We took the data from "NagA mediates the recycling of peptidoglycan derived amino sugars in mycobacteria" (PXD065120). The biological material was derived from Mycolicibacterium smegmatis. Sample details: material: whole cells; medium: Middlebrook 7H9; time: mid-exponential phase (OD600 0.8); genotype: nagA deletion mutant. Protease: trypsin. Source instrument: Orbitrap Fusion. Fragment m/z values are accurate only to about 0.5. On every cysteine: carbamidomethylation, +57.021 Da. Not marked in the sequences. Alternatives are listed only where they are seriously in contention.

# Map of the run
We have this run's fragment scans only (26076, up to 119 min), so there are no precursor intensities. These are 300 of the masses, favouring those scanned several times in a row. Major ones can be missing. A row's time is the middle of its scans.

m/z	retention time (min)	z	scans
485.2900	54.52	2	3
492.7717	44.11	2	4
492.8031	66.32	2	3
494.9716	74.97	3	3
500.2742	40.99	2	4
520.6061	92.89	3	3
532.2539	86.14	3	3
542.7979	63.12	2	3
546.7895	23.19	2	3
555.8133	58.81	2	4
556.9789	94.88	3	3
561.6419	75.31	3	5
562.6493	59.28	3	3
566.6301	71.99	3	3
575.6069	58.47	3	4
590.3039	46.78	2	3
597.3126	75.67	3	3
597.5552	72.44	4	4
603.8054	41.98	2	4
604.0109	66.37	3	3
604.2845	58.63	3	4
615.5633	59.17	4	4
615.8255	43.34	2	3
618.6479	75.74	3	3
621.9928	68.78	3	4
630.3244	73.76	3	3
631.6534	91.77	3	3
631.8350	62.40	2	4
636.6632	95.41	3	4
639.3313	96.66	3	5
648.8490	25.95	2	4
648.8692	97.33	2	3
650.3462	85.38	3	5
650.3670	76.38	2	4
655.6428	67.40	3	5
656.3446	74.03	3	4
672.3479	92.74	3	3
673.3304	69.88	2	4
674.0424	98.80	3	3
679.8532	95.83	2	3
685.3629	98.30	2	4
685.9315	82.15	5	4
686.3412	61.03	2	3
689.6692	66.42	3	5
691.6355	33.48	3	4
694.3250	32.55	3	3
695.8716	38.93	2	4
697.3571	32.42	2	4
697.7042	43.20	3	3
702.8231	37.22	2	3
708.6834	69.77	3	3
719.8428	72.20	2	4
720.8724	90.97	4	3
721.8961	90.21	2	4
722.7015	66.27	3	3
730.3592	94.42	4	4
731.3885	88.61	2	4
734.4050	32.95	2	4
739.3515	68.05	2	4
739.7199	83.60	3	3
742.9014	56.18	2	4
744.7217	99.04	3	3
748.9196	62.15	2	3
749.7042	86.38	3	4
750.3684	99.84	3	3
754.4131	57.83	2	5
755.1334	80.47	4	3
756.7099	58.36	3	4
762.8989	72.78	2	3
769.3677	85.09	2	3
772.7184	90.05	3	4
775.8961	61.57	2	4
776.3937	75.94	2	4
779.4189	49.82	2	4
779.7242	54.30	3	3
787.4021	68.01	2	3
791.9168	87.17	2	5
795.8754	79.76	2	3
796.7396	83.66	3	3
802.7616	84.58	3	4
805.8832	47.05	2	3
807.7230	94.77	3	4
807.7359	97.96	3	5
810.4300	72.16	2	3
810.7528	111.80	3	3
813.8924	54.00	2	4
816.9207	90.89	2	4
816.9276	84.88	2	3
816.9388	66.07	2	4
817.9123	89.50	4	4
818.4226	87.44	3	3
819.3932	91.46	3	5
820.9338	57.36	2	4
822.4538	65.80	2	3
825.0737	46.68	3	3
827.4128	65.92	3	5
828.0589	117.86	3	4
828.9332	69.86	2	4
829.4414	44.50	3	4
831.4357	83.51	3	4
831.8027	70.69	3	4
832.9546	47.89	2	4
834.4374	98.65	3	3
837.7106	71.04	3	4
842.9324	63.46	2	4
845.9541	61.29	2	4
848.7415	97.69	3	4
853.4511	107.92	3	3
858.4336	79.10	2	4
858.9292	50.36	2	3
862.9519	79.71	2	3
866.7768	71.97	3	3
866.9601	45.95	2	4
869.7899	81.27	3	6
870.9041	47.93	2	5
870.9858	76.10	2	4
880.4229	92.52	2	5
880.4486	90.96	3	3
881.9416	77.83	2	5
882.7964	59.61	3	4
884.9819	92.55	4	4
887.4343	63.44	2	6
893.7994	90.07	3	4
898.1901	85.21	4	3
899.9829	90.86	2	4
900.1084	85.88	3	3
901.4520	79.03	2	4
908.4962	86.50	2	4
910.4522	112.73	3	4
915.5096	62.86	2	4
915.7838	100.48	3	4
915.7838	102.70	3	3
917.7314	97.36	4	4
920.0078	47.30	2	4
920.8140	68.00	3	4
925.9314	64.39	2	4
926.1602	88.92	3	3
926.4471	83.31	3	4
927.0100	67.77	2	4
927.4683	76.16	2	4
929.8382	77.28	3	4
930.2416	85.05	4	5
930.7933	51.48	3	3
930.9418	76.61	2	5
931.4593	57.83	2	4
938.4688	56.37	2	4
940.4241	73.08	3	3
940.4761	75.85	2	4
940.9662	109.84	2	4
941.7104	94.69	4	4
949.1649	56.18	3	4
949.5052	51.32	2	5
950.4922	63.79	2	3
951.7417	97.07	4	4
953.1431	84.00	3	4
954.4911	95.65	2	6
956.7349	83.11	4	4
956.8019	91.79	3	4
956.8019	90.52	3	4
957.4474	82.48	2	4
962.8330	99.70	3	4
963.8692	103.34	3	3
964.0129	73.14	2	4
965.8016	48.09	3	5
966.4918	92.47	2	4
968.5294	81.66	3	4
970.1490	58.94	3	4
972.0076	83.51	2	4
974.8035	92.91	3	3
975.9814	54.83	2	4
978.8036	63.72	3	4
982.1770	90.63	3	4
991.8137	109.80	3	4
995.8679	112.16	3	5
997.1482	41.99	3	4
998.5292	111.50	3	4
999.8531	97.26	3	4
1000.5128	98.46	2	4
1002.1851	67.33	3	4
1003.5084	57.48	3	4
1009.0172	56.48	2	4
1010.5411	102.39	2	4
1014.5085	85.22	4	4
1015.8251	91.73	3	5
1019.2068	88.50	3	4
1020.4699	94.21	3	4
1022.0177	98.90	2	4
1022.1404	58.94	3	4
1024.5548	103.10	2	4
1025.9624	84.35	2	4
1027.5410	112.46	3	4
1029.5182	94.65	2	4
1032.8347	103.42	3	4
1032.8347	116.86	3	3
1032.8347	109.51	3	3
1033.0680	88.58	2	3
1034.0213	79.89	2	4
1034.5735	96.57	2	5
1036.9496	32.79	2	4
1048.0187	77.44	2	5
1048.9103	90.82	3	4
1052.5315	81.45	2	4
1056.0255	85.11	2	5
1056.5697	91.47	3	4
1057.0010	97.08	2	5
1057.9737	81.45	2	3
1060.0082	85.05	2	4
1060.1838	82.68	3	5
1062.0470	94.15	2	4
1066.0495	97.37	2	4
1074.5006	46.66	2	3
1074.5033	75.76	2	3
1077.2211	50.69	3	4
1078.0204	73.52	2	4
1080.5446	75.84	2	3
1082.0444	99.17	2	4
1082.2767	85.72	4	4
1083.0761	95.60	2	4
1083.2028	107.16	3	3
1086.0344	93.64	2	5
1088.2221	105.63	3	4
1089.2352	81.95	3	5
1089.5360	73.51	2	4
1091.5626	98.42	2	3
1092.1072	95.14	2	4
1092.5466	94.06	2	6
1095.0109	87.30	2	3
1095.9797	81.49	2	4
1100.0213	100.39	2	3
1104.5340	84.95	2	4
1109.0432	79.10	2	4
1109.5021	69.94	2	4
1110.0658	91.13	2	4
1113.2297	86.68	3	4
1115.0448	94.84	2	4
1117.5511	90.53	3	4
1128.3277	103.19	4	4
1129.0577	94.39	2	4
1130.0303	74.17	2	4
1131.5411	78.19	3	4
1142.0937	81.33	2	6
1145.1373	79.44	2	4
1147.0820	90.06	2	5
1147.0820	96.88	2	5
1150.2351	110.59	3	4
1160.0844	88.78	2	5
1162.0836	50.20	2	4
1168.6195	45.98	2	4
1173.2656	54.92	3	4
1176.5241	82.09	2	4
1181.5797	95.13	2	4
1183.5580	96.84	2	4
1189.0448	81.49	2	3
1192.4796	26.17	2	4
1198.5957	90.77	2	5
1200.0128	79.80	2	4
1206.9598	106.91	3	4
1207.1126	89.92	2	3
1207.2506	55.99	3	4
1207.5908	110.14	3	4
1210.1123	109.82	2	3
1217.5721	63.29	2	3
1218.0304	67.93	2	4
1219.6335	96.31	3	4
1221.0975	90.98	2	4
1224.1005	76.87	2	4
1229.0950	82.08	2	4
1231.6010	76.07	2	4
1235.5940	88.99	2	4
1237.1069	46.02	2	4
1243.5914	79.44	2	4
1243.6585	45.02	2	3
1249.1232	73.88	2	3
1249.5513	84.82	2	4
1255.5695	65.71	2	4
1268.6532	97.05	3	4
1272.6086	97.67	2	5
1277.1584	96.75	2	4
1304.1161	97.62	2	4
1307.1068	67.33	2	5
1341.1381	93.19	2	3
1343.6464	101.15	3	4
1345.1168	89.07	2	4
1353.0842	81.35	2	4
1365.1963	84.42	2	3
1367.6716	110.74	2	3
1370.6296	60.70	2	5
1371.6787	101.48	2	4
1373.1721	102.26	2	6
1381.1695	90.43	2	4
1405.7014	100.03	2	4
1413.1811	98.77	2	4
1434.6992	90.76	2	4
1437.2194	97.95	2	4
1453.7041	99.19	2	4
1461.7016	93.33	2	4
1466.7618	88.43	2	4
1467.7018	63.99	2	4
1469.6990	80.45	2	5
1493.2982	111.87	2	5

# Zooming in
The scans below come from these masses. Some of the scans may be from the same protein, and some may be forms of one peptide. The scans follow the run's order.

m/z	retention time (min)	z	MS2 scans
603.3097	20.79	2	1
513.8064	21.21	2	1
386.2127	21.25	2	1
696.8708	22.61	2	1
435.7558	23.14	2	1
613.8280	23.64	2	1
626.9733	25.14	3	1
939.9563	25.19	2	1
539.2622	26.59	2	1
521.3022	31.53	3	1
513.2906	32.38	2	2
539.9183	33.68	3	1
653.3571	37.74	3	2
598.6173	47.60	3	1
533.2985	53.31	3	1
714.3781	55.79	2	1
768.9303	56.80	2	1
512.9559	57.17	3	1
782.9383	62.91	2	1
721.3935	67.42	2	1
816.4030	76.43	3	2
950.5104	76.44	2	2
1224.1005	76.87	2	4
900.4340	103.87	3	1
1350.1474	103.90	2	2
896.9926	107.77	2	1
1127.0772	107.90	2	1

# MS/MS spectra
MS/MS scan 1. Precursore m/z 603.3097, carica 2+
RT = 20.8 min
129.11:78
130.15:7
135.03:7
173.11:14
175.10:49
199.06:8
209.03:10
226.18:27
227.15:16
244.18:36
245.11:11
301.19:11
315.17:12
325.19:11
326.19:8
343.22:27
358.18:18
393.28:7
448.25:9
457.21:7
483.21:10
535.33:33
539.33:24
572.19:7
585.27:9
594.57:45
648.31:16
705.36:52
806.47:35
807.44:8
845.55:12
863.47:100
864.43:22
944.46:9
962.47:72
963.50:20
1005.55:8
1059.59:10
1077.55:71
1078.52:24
Assignment: KDVGTGISASDR (firm)
Peak labels:
- y(1), 175.10
- b(2)-H2O, 226.18
- b(2), 244.18
- a(3), 315.17
- b(3)-H2O, 325.19
- b(3), 343.22
- y(4), 448.25
- b(5)-H2O, 483.21
- y(5), 535.33
- y(11)++, 539.33
- precursor-H2O++, 594.57
- y(6), 648.31
- y(7), 705.36
- y(8), 806.47
- y(8) iso1, 807.44
- y(9), 863.47
- y(9) iso1, 864.43
- y(10)-H2O, 944.46
- y(10), 962.47
- y(10) iso1, 963.50
- y(11)-H2O, 1059.59
- y(11), 1077.55
- y(11) iso1, 1078.52

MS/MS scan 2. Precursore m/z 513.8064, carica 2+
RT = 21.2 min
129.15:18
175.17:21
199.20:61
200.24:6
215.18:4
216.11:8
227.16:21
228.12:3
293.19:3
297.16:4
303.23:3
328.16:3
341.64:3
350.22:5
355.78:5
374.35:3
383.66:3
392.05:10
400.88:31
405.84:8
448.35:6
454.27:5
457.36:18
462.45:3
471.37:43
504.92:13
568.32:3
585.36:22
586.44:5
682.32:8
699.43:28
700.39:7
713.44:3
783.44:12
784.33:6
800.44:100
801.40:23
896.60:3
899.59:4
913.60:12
Assignment: LLTNNPAKR (firm)
Peak labels:
- y(1), 175.17
- a(2), 199.20
- b(2), 227.16
- y(5)++, 293.19
- y(2), 303.23
- b(3), 328.16
- y(6)++, 350.22
- y(3), 374.35
- y(7)-H2O++, 392.05
- y(7)++, 400.88
- y(4)-NH3, 454.27
- y(8)++, 457.36
- y(4), 471.37
- precursor-H2O++, 504.92
- y(5)-NH3, 568.32
- y(5), 585.36
- y(5) iso1, 586.44
- y(6)-NH3, 682.32
- y(6), 699.43
- y(6) iso1, 700.39
- y(7)-NH3, 783.44
- y(7)-NH3 iso1, 784.33
- y(7), 800.44
- y(7) iso1, 801.40
- y(8)-NH3, 896.60
- y(8), 913.60

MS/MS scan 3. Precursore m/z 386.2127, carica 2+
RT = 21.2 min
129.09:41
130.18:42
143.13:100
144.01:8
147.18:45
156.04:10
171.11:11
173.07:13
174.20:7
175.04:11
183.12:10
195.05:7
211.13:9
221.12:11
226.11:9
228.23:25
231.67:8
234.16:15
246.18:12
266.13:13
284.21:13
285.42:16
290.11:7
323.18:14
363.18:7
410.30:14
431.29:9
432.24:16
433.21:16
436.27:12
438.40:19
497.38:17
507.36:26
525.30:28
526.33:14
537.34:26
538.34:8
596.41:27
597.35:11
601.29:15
Assignment: GIGLM[+15.9949]HK (firm)
Peak labels:
- y(1)-H2O, 129.09
- y(1)-NH3, 130.18
- a(2), 143.13
- y(1), 147.18
- b(2), 171.11
- b(3), 228.23
- y(2)-H2O, 266.13
- y(2), 284.21
- b(4)-H2O, 323.18
- y(3), 431.29
- y(5), 601.29

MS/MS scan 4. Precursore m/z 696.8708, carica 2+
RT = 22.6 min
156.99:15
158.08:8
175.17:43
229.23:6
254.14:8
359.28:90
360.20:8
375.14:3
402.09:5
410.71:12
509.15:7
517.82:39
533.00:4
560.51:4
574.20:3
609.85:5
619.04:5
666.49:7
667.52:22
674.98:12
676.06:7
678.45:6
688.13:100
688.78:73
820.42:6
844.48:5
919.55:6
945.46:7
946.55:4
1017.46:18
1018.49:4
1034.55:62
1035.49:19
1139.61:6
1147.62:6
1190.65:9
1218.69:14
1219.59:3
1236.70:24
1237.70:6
Assignment: RPGHTEAAVDLAR (firm)
Peak labels:
- y(1), 175.17
- y(2)-NH3, 229.23
- b(2), 254.14
- y(3), 359.28
- y(3) iso1, 360.20
- b(8)++, 410.71
- b(10)++, 517.82
- y(10)-H2O++, 533.00
- y(12)++, 619.04
- b(6), 678.45
- precursor-H2O++, 688.13
- precursor-NH3++, 688.78
- b(8), 820.42
- y(8), 844.48
- b(9), 919.55
- y(9), 945.46
- y(9) iso1, 946.55
- b(10)-NH3, 1017.46
- b(10)-NH3 iso1, 1018.49
- b(10), 1034.55
- b(10) iso1, 1035.49
- y(11), 1139.61
- b(11), 1147.62
- a(12), 1190.65
- b(12), 1218.69
- y(12), 1236.70
- y(12) iso1, 1237.70

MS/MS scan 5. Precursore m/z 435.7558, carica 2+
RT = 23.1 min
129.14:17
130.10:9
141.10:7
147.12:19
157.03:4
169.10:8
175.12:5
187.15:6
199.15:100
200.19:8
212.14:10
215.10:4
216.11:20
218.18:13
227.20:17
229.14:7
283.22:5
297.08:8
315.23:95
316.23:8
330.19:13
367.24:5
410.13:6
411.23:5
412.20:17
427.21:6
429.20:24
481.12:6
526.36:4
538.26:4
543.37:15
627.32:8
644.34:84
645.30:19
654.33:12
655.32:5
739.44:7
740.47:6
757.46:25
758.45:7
Against scan 2, this peptide measures about 156.10 Da lighter. The peaks in common include scan 2's b(2). Shifted by that mass, divided by the ion's charge: scan 2's y(2) to 147.12 (y(1) here), y(3) to 218.18 (y(2) here), y(4) to 315.23 (y(3) here), y(5) to 429.20 (y(4) here), y(5)++ to 215.10 (y(4)++ here).
Assignment: LLTNNPAK (firm)
Peak labels:
- y(1)-H2O, 129.14
- y(1), 147.12
- a(2), 199.15
- y(4)++, 215.10
- y(2), 218.18
- b(2), 227.20
- y(3), 315.23
- y(4)-NH3, 412.20
- y(4), 429.20
- y(5)-NH3, 526.36
- b(5)-H2O, 538.26
- y(5), 543.37
- y(6)-NH3, 627.32
- y(6), 644.34
- y(6) iso1, 645.30
- y(7)-H2O, 739.44
- y(7), 757.46
- y(7) iso1, 758.45

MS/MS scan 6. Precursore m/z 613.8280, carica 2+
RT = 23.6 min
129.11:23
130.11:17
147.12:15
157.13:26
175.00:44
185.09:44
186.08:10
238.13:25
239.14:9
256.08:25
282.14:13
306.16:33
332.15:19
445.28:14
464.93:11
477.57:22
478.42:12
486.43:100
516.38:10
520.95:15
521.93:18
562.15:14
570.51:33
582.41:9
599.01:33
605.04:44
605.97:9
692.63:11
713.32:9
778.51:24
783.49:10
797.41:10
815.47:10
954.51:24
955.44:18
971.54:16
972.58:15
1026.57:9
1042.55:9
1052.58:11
Assignment: SPAPTEAELRR (firm)
Peak labels:
- a(2) or y(1)-H2O, 157.13
- y(1), 175.00
- b(2), 185.09
- b(3)-H2O, 238.13
- b(3), 256.08
- y(8)++, 486.43
- y(9)++, 521.93
- y(10)++, 570.51
- precursor-H2O++, 605.04
- b(8), 783.49
- y(8)-NH3, 954.51
- y(8)-NH3 iso1, 955.44
- y(8), 971.54
- y(9), 1042.55
- b(10), 1052.58

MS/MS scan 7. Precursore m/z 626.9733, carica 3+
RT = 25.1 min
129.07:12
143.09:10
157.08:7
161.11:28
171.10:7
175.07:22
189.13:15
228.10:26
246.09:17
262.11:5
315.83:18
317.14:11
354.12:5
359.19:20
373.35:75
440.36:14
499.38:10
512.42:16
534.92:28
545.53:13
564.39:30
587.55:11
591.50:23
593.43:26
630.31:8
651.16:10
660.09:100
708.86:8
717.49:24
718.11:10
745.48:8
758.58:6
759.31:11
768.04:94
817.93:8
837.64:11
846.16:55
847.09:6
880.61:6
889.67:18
Assignment: TSGVTDHLAHDDRDALR (firm)
Peak labels:
- y(1)-H2O, 157.08
- a(2), 161.11
- b(2)-H2O, 171.10
- y(1), 175.07
- b(2), 189.13
- b(3)-H2O, 228.10
- b(3), 246.09
- y(5)++, 315.83
- a(4), 317.14
- y(3), 359.19
- y(6)++, 373.35
- y(11)+++, 440.36
- y(8)++, 499.38
- y(13)+++, 512.42
- y(9)++, 534.92
- y(14)+++, 545.53
- y(15)+++, 564.39
- y(10)++, 591.50
- y(16)+++, 593.43
- y(5), 630.31
- y(11)++, 660.09
- y(12)++, 717.49
- y(6), 745.48
- y(13)++, 768.04
- y(15)++, 846.16
- y(16)-H2O++, 880.61
- y(16)++, 889.67

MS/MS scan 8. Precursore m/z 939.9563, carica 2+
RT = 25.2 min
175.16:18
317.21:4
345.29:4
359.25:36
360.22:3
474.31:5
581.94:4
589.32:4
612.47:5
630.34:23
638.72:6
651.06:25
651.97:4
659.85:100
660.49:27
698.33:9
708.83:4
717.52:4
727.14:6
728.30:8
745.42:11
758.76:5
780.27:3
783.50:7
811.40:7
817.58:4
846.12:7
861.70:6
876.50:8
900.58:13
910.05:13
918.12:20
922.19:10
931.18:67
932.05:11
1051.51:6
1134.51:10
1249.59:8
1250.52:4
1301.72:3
The same neutral mass as scan 7, at another charge and at about the same time. The peaks in common include scan 7's y(1), y(3), y(5), y(6), y(11)++, y(12)++ and y(15)++.
Assignment: TSGVTDHLAHDDRDALR (firm)
Peak labels:
- y(1), 175.16
- a(4), 317.21
- b(4), 345.29
- y(3), 359.25
- y(3) iso1, 360.22
- y(4), 474.31
- y(5)-H2O, 612.47
- y(5), 630.34
- y(11)-H2O++, 651.06
- y(11)++, 659.85
- b(7), 698.33
- y(12)++, 717.52
- y(6)-NH3, 728.30
- y(6), 745.42
- a(8), 783.50
- b(8), 811.40
- y(14)++, 817.58
- y(15)++, 846.12
- precursor-H2O++, 931.18
- y(9)-NH3, 1051.51
- b(11), 1134.51
- b(12), 1249.59
- b(12) iso1, 1250.52
- y(11)-NH3, 1301.72

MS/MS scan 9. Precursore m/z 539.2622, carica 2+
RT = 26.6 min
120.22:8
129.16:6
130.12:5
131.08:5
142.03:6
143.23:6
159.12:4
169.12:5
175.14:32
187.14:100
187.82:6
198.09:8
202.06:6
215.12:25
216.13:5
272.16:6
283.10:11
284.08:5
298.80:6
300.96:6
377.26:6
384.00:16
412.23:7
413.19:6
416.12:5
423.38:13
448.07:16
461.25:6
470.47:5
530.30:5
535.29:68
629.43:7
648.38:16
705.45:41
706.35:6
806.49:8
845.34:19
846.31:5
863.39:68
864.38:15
Relative to scan 1, the neutral mass is about 128.10 Da lighter. The peaks in common include that scan's y(1), y(4), y(5), y(6), y(7), y(8) and y(9). Shifted by that mass: scan 1's b(3) to 215.12 (b(2) here).
Assignment: DVGTGISASDR (firm)
Peak labels:
- y(1), 175.14
- a(2), 187.14
- b(2)-NH3, 198.09
- b(2), 215.12
- y(3), 377.26
- b(5)-H2O, 412.23
- y(9)-H2O++, 423.38
- y(4), 448.07
- precursor-H2O++, 530.30
- y(5), 535.29
- y(6), 648.38
- y(7), 705.45
- y(7) iso1, 706.35
- y(8), 806.49
- y(9)-H2O, 845.34
- y(9)-H2O iso1, 846.31
- y(9), 863.39
- y(9) iso1, 864.38

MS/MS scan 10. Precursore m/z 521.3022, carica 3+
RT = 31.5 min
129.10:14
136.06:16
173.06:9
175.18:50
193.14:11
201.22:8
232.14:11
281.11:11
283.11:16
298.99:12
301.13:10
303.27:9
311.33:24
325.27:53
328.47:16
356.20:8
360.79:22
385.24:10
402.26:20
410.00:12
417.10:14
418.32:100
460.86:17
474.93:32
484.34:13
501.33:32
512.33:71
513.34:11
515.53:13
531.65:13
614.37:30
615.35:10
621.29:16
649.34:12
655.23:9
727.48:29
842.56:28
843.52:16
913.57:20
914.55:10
Assignment: HIERIAEARIPTR (good)
Peak labels:
- y(1), 175.18
- b(5)++, 325.27
- y(3)-NH3, 356.20
- b(6)++, 360.79
- b(8)++, 460.86
- precursor-H2O+++, 515.53
- b(5), 649.34
- y(7), 842.56
- y(7) iso1, 843.52
- y(8), 913.57
- y(8) iso1, 914.55

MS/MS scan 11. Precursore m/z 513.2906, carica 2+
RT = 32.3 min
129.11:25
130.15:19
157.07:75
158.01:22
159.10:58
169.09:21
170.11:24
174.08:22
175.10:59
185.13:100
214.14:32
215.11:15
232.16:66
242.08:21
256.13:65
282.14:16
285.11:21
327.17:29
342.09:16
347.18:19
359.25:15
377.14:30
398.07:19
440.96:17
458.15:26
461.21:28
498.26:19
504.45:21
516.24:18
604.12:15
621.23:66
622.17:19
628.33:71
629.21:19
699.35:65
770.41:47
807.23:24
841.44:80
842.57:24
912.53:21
Assignment: LAAAALGGPER (firm)
Peak labels:
- a(2), 157.07
- y(1), 175.10
- b(2), 185.13
- b(3), 256.13
- b(4), 327.17
- y(4), 458.15
- y(5)-NH3, 498.26
- precursor-H2O++, 504.45
- y(6), 628.33
- y(6) iso1, 629.21
- y(7), 699.35
- y(8), 770.41
- y(9), 841.44
- y(9) iso1, 842.57
- y(10), 912.53

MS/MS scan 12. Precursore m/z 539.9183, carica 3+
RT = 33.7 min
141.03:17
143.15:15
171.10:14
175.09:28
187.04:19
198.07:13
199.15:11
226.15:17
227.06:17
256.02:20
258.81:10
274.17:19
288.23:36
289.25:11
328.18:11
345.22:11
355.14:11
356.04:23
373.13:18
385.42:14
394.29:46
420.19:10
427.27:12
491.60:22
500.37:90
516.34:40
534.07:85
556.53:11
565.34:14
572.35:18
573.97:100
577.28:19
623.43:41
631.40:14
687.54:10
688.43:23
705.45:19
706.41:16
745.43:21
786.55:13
Assignment: QDEVFPDRDHFGR (firm)
Peak labels:
- y(1), 175.09
- b(2)-H2O, 226.15
- b(2)-NH3, 227.06
- y(4)++, 258.81
- a(3), 345.22
- b(3)-H2O, 355.14
- b(3)-NH3, 356.04
- b(3), 373.13
- y(6)++, 394.29
- y(8)++, 500.37
- y(4), 516.34
- precursor-H2O+++, 534.07
- y(9)++, 573.97
- y(10)++, 623.43
- y(5), 631.40
- y(12)++, 745.43

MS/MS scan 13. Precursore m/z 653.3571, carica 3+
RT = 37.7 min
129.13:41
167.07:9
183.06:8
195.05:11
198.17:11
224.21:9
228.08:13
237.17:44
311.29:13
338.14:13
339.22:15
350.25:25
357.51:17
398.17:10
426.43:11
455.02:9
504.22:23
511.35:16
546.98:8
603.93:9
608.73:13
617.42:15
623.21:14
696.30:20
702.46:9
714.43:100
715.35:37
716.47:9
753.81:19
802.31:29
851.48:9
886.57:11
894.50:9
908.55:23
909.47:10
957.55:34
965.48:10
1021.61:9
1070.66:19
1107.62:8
Assignment: KLNPNGGAIALGHPLGGSGAR with an M+1 precursor (good)
Peak labels:
- b(2)-H2O or y(5)++, 224.21
- b(3)-H2O, 338.14
- b(3)-NH3, 339.22
- y(9)++ or y(14)+++, 426.43
- y(10)++, 455.02
- y(6), 504.22
- y(11)++, 511.35
- y(12)++, 546.98
- y(7), 617.42
- y(16)++ or y(8)-H2O, 696.30
- y(8), 714.43
- y(8) iso1, 715.35
- y(9), 851.48
- y(10), 908.55
- y(10) iso1, 909.47
- y(11), 1021.61

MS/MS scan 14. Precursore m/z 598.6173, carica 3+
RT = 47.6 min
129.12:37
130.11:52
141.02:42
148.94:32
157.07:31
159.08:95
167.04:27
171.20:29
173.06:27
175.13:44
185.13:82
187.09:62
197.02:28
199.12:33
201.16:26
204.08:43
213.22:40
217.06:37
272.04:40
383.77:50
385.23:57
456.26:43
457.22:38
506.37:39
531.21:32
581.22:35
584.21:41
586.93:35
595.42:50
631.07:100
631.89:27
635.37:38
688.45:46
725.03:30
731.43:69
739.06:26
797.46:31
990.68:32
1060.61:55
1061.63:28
Assignment: GEMTDAEAEEFKAPIR (firm)
Peak labels:
- y(1)-H2O, 157.07
- a(2), 159.08
- y(1), 175.13
- b(2), 187.09
- b(4)-H2O++, 201.16
- y(3), 385.23
- y(4), 456.26
- y(9)++, 531.21
- y(10)++, 595.42
- y(11)++, 631.07
- y(12)++, 688.45
- y(6), 731.43
- y(13)++, 739.06
- y(9), 1060.61
- y(9) iso1, 1061.63

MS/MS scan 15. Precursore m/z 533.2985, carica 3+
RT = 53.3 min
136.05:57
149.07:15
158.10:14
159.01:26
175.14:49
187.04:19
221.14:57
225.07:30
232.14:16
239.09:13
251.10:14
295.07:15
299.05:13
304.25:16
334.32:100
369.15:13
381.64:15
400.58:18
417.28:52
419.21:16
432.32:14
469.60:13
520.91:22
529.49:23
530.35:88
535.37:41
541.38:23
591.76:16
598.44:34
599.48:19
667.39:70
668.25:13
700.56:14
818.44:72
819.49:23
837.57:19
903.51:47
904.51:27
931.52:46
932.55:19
Assignment: RVGLDGYGLHIIER (firm)
Peak labels:
- immonium Y, 136.05
- y(1)-NH3, 158.10
- y(1), 175.14
- b(2)-NH3, 239.09
- y(2), 304.25
- y(8)+++ or y(5)++, 334.32
- y(3), 417.28
- y(7)++, 419.21
- b(12)+++, 432.32
- y(9)++, 529.49
- y(4), 530.35
- b(5), 541.38
- b(11)++, 591.76
- b(6), 598.44
- y(5), 667.39
- y(5) iso1, 668.25
- b(8), 818.44
- b(8) iso1, 819.49
- y(7), 837.57
- b(9), 931.52
- b(9) iso1, 932.55

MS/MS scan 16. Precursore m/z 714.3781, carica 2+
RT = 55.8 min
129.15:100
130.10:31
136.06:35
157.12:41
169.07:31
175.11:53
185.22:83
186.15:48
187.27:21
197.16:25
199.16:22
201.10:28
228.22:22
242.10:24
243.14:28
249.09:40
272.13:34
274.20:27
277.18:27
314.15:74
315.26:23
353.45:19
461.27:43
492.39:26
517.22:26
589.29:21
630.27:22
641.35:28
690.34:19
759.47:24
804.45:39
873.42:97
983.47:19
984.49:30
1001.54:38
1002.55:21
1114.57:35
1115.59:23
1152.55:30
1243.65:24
Assignment: IAELQNELNEVR (firm)
Peak labels:
- a(2) or y(1)-H2O, 157.12
- y(1), 175.11
- b(2), 185.22
- y(2), 274.20
- b(3), 314.15
- y(8)-H2O++, 492.39
- y(4), 517.22
- y(5), 630.27
- a(6), 641.35
- y(6), 759.47
- y(7), 873.42
- y(8)-H2O, 983.47
- y(8)-NH3, 984.49
- y(8), 1001.54
- y(8) iso1, 1002.55
- y(9), 1114.57
- y(9) iso1, 1115.59
- y(10), 1243.65

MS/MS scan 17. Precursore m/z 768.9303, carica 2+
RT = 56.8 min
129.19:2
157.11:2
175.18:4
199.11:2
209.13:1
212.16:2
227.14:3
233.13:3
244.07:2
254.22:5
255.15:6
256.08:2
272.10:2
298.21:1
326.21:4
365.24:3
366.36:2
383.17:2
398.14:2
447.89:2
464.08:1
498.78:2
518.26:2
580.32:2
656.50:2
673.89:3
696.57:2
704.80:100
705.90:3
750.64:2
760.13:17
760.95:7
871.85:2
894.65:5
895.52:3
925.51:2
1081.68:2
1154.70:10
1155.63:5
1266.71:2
Assignment: EPRPYPELVLAPR (firm)
Peak labels:
- y(1), 175.18
- b(2), 227.14
- y(2)-H2O, 254.22
- y(2)-NH3, 255.15
- y(3)-NH3, 326.21
- b(3)-H2O, 365.24
- y(8)++, 447.89
- y(12)++, 704.80
- precursor-H2O++, 760.13
- y(8), 894.65
- y(10), 1154.70
- y(10) iso1, 1155.63

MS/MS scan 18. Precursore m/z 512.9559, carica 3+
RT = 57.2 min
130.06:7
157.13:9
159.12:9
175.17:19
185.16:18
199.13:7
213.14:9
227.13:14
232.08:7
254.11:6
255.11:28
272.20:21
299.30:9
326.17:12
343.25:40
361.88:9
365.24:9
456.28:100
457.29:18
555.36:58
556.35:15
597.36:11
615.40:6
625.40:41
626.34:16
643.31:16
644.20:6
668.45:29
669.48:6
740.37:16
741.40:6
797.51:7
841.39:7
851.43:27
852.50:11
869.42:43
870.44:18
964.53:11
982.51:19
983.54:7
Assignment: EPRPYPELVLAPR (firm)
Peak labels:
- y(1)-H2O, 157.13
- y(1), 175.17
- a(2), 199.13
- b(2), 227.13
- y(2)-H2O, 254.11
- y(2)-NH3, 255.11
- y(2), 272.20
- y(3)-NH3 or y(6)-NH3++, 326.17
- y(3), 343.25
- b(6)-H2O++, 361.88
- b(3)-H2O, 365.24
- y(4), 456.28
- y(4) iso1, 457.29
- y(5), 555.36
- y(5) iso1, 556.35
- a(5), 615.40
- b(5)-H2O, 625.40
- b(5), 643.31
- b(5) iso1, 644.20
- y(6), 668.45
- y(6) iso1, 669.48
- b(6), 740.37
- b(6) iso1, 741.40
- y(7), 797.51
- a(7), 841.39
- b(7)-H2O, 851.43
- b(7)-H2O iso1, 852.50
- b(7), 869.42
- b(7) iso1, 870.44
- b(8)-H2O, 964.53
- b(8), 982.51
- b(8) iso1, 983.54

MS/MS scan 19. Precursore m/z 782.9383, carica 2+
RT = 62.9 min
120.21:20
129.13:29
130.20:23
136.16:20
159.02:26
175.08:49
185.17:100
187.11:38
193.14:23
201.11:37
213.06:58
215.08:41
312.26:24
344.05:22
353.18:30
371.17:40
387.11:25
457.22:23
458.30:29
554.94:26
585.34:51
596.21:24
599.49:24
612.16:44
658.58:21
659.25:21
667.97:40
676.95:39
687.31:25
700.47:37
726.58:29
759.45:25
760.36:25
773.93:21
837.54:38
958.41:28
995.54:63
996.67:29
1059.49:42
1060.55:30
Assignment: LVEDLGTHDALILR (firm)
Peak labels:
- y(1), 175.08
- a(2), 185.17
- b(2), 213.06
- b(4), 457.22
- y(10)++, 554.94
- y(5), 585.34
- a(6), 599.49
- y(11)++, 612.16
- y(12)++, 676.95
- y(6), 700.47
- y(13)++, 726.58
- precursor-H2O++, 773.93
- y(7), 837.54
- y(9), 995.54
- y(9) iso1, 996.67

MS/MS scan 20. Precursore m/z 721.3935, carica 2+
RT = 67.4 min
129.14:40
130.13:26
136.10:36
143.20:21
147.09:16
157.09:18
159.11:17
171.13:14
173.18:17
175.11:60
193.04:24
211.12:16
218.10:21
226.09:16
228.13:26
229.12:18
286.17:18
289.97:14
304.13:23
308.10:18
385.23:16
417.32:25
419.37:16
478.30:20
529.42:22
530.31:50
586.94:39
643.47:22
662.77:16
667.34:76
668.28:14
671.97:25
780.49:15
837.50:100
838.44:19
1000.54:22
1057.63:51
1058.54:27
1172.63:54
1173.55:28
Compared with scan 15, this peptide measures about 156.10 Da lighter. The peaks in common include that scan's y(1), y(2), y(3), y(4), y(5), y(7), y(7)++ and y(9)++. Moved by the same mass: that scan's b(5) to 385.23 (b(4) here).
Assignment: VGLDGYGLHIIER (firm)
Peak labels:
- a(2), 129.14
- immonium Y, 136.10
- b(2), 157.09
- y(1), 175.11
- y(2)-H2O, 286.17
- y(2), 304.13
- b(4), 385.23
- y(3), 417.32
- y(7)++, 419.37
- y(9)++, 529.42
- y(4), 530.31
- y(10)++, 586.94
- y(11)++, 643.47
- y(5), 667.34
- y(5) iso1, 668.28
- y(12)++, 671.97
- y(6), 780.49
- y(7), 837.50
- y(7) iso1, 838.44
- y(8), 1000.54
- y(9), 1057.63
- y(9) iso1, 1058.54
- y(10), 1172.63
- y(10) iso1, 1173.55

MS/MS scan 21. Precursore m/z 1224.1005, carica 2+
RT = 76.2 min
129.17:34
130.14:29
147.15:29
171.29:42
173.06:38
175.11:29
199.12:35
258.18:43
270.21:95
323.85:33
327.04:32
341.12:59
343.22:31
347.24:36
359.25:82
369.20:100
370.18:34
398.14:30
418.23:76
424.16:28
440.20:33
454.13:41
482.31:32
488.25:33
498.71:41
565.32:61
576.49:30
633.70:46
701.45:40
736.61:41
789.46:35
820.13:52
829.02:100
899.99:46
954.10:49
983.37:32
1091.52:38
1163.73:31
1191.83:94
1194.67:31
Assignment: AVVVIDDEDRENEGDLIFAAEK (good)
Peak labels:
- y(1)-H2O, 129.17
- y(1), 147.15
- b(3), 270.21
- y(3), 347.24
- b(4), 369.20
- b(4) iso1, 370.18
- y(4), 418.23
- b(5), 482.31
- y(5), 565.32
- b(15)++, 829.02
- y(17)++, 983.37

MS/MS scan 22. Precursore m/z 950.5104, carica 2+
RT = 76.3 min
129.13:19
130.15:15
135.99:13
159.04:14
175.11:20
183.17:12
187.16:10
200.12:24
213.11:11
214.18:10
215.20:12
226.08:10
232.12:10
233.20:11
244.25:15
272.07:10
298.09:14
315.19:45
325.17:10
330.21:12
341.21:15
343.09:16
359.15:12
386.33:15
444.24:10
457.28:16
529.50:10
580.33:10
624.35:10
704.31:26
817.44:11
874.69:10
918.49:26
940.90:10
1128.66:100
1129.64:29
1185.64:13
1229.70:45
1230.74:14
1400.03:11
Assignment: AQDVSGLTPITLGSSANLR (firm)
Peak labels:
- y(1), 175.11
- b(2)-NH3, 183.17
- b(2), 200.12
- b(3)-NH3, 298.09
- b(3), 315.19
- y(7), 704.31
- y(8), 817.44
- y(9), 918.49
- y(11), 1128.66
- y(11) iso1, 1129.64
- y(12), 1229.70
- y(12) iso1, 1230.74

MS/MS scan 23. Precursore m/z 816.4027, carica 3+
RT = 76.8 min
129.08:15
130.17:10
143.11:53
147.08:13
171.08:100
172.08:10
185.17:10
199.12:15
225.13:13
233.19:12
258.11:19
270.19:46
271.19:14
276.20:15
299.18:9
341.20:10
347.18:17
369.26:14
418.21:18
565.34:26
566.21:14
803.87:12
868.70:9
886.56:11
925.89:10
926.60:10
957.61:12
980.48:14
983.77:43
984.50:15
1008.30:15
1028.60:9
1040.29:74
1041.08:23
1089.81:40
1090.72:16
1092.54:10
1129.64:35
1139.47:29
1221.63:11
The same neutral mass as scan 21, in a different charge state. Shared peaks include scan 21's b(3), b(4), y(1), y(3), y(4), y(5) and y(17)++.
Assignment: AVVVIDDEDRENEGDLIFAAEK (firm)
Peak labels:
- y(1)-H2O, 129.08
- a(2), 143.11
- y(1), 147.08
- b(2), 171.08
- b(4)++, 185.17
- y(2)-H2O, 258.11
- b(3), 270.19
- y(2), 276.20
- b(6)++, 299.18
- y(3), 347.18
- b(4), 369.26
- y(4), 418.21
- y(5), 565.34
- y(14)++, 803.87
- y(15)++, 868.70
- y(16)++, 925.89
- y(17)++, 983.77
- y(18)++, 1040.29
- y(19)++, 1089.81
- y(10), 1092.54
- y(20)++, 1139.47

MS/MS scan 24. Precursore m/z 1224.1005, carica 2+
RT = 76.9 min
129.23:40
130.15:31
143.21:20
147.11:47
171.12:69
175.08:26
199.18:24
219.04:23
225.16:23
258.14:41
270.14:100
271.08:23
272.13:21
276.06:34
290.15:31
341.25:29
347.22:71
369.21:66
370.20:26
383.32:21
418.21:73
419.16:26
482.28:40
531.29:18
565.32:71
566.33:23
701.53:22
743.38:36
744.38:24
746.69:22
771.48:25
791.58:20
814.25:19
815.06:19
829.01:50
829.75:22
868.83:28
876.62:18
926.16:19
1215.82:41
The same precursor as scan 21. Recurring here: scan 21's b(3), b(4), b(5), b(15)++, y(1), y(3), y(4) and y(5).
Assignment: AVVVIDDEDRENEGDLIFAAEK (firm)
Peak labels:
- a(2), 143.21
- y(1), 147.11
- b(2), 171.12
- y(2)-H2O, 258.14
- b(3), 270.14
- y(2), 276.06
- a(4), 341.25
- y(3), 347.22
- b(4), 369.21
- y(4), 418.21
- y(4) iso1, 419.16
- b(5), 482.28
- y(5), 565.32
- y(5) iso1, 566.33
- y(13)++, 746.69
- b(14)++, 771.48
- y(7), 791.58
- b(15)++, 829.01
- y(16)++, 926.16

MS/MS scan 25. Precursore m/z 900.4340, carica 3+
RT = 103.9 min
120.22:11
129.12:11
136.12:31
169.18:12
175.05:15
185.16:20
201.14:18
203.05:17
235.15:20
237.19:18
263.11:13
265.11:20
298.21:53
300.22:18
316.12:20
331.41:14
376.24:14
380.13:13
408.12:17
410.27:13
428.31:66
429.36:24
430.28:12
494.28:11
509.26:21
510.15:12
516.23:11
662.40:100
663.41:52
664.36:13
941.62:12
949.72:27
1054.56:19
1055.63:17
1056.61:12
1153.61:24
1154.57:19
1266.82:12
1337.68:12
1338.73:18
Assignment: DSIFDYTYEDIAIVNYDPHPAIK (good)
Peak labels:
- immonium F, 120.22
- y(1)-H2O, 129.12
- immonium Y, 136.12
- a(2), 175.05
- b(2)-H2O, 185.16
- b(2), 203.05
- b(3)-H2O, 298.21
- b(3), 316.12
- y(4)-H2O, 410.27
- y(4), 428.31
- y(4) iso1, 429.36
- y(6), 662.40
- y(6) iso1, 663.41
- y(9), 1054.56
- y(10), 1153.61
- y(10) iso1, 1154.57
- y(11), 1266.82
- y(12), 1337.68

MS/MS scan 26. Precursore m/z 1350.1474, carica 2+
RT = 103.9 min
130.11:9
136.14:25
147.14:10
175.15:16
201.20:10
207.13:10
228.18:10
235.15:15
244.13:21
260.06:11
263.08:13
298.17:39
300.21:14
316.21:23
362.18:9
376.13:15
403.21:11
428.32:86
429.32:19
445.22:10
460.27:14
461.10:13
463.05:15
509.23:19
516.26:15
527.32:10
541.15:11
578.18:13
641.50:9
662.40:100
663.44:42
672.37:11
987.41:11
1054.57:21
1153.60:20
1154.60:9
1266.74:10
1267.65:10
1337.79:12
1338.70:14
The same neutral mass as scan 25, at another charge and at about the same time. Recurring here: scan 25's b(3), y(4), y(6), y(9), y(10), y(11) and y(12).
Assignment: DSIFDYTYEDIAIVNYDPHPAIK (firm)
Peak labels:
- y(1)-NH3, 130.11
- immonium Y, 136.14
- y(1), 147.14
- a(2), 175.15
- b(3)-H2O, 298.17
- b(3), 316.21
- y(4), 428.32
- y(4) iso1, 429.32
- b(4)-H2O, 445.22
- b(5), 578.18
- y(6), 662.40
- y(6) iso1, 663.44
- b(8)-H2O, 987.41
- y(9), 1054.57
- y(10), 1153.60
- y(10) iso1, 1154.60
- y(11), 1266.74
- y(11) iso1, 1267.65
- y(12), 1337.79

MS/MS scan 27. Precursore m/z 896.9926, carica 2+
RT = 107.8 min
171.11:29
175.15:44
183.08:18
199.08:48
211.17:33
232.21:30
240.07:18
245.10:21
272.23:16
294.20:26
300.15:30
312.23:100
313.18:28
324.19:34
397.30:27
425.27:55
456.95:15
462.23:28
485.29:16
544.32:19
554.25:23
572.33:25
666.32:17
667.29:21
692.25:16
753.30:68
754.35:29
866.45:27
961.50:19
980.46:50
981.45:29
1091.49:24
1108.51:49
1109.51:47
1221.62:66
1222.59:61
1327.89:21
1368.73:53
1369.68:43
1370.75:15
Assignment: TPLLFLQNISGFMVGR (firm)
Peak labels:
- a(2), 171.11
- y(1), 175.15
- b(2), 199.08
- y(2), 232.21
- b(3)-H2O, 294.20
- b(3), 312.23
- a(4), 397.30
- b(4), 425.27
- y(4), 462.23
- a(5), 544.32
- b(5)-H2O, 554.25
- b(5), 572.33
- y(6), 666.32
- b(6)-H2O, 667.29
- y(7), 753.30
- y(7) iso1, 754.35
- y(8), 866.45
- y(9), 980.46
- y(9) iso1, 981.45
- y(10)-NH3, 1091.49
- y(10), 1108.51
- y(11), 1221.62
- y(11) iso1, 1222.59
- y(12), 1368.73
- y(12) iso1, 1369.68

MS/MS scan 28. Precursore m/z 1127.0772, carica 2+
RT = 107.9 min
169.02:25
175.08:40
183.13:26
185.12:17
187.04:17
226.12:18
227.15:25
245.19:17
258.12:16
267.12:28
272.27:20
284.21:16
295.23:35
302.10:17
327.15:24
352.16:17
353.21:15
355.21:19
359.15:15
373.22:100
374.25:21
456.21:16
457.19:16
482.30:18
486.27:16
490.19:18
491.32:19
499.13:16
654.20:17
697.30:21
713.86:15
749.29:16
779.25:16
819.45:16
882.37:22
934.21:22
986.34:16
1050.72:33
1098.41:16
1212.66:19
Assignment: M[+15.9949]FGFTAADALGQSLDLIIPEK (good)
Peak labels:
- y(2)-H2O, 258.12
- a(2), 267.12
- b(2), 295.23
- b(3), 352.16
- y(3)-H2O, 355.21
- y(3), 373.22
- y(3) iso1, 374.25
- y(4), 486.27
- b(4), 499.13
- b(11), 1098.41
- y(11), 1212.66

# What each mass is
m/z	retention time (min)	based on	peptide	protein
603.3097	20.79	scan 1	KDVGTGISASDR	ribAB
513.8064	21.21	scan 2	LLTNNPAKR	ribAB
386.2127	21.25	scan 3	GIGLM[+15.9949]HK	ribAB
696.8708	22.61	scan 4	RPGHTEAAVDLAR	ribAB
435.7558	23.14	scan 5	LLTNNPAK	ribAB
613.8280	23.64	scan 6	SPAPTEAELRR	Class II aldolase/adducin (I7GG84)
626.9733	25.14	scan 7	TSGVTDHLAHDDRDALR	Carboxyl transferase domain protein (A0R1D9)
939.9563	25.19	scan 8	TSGVTDHLAHDDRDALR	Carboxyl transferase domain protein (A0R1D9)
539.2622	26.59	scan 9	DVGTGISASDR	ribAB
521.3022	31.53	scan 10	HIERIAEARIPTR	ribAB
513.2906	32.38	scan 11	LAAAALGGPER	Carboxyl transferase domain protein (A0R1D9)
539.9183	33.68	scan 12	QDEVFPDRDHFGR	Carboxyl transferase domain protein (A0R1D9)
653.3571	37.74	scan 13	KLNPNGGAIALGHPLGGSGAR with an M+1 precursor	Acyl-CoA dehydrogenase (A0R2Q7)
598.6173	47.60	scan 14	GEMTDAEAEEFKAPIR	Carboxyl transferase domain protein (A0R1D9)
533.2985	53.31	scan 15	RVGLDGYGLHIIER	ribAB
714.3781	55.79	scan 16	IAELQNELNEVR	Transcriptional regulator (A0QNT3)
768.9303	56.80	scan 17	EPRPYPELVLAPR	thyA
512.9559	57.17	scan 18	EPRPYPELVLAPR	thyA
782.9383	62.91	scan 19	LVEDLGTHDALILR	Class II aldolase/adducin (I7GG84)
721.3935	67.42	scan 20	VGLDGYGLHIIER	ribAB
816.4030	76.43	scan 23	AVVVIDDEDRENEGDLIFAAEK	ribAB
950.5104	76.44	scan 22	AQDVSGLTPITLGSSANLR	Peptidase S1 and S6, chymotrypsin/Hap (A0R3I6)
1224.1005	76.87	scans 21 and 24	AVVVIDDEDRENEGDLIFAAEK	ribAB
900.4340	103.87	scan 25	DSIFDYTYEDIAIVNYDPHPAIK	thyA
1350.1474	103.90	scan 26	DSIFDYTYEDIAIVNYDPHPAIK	thyA
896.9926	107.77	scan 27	TPLLFLQNISGFMVGR	Carboxyl transferase domain protein (A0R1D9)
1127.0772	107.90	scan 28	M[+15.9949]FGFTAADALGQSLDLIIPEK	Transcriptional regulator (A0QNT3)

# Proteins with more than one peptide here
- Scans 1, 2, 3, 4, 5, 9, 10, 15, 20, 21, 23 and 24: 10 peptides of Riboflavin biosynthesis protein RibBA (ribAB, I7GAE8). These scans cover residues 19-40, 94-105, 141-153, 208-220, 306-312 and 358-379 of its 439 residues.
- Scans 6 and 19: 2 peptides of Class II aldolase/adducin (MSMEI_6680, I7GG84). These scans cover residues 7-17 and 155-168 of its 255 residues.
- Scans 7, 8, 11, 12, 14 and 27: 5 peptides of Carboxyl transferase domain protein (MSMEG_4717, A0R1D9). These scans cover residues 19-29, 139-151, 227-243, 354-369 and 445-460 of its 513 residues.
- Scans 16 and 28: 2 peptides of Transcriptional regulator (MSMEG_0155, A0QNT3). These scans cover residues 44-64 and 141-152 of its 156 residues.
- Scans 17, 18, 25 and 26: 2 peptides of Thymidylate synthase (thyA, A0QVR9). These scans cover residues 226-261 of its 266 residues.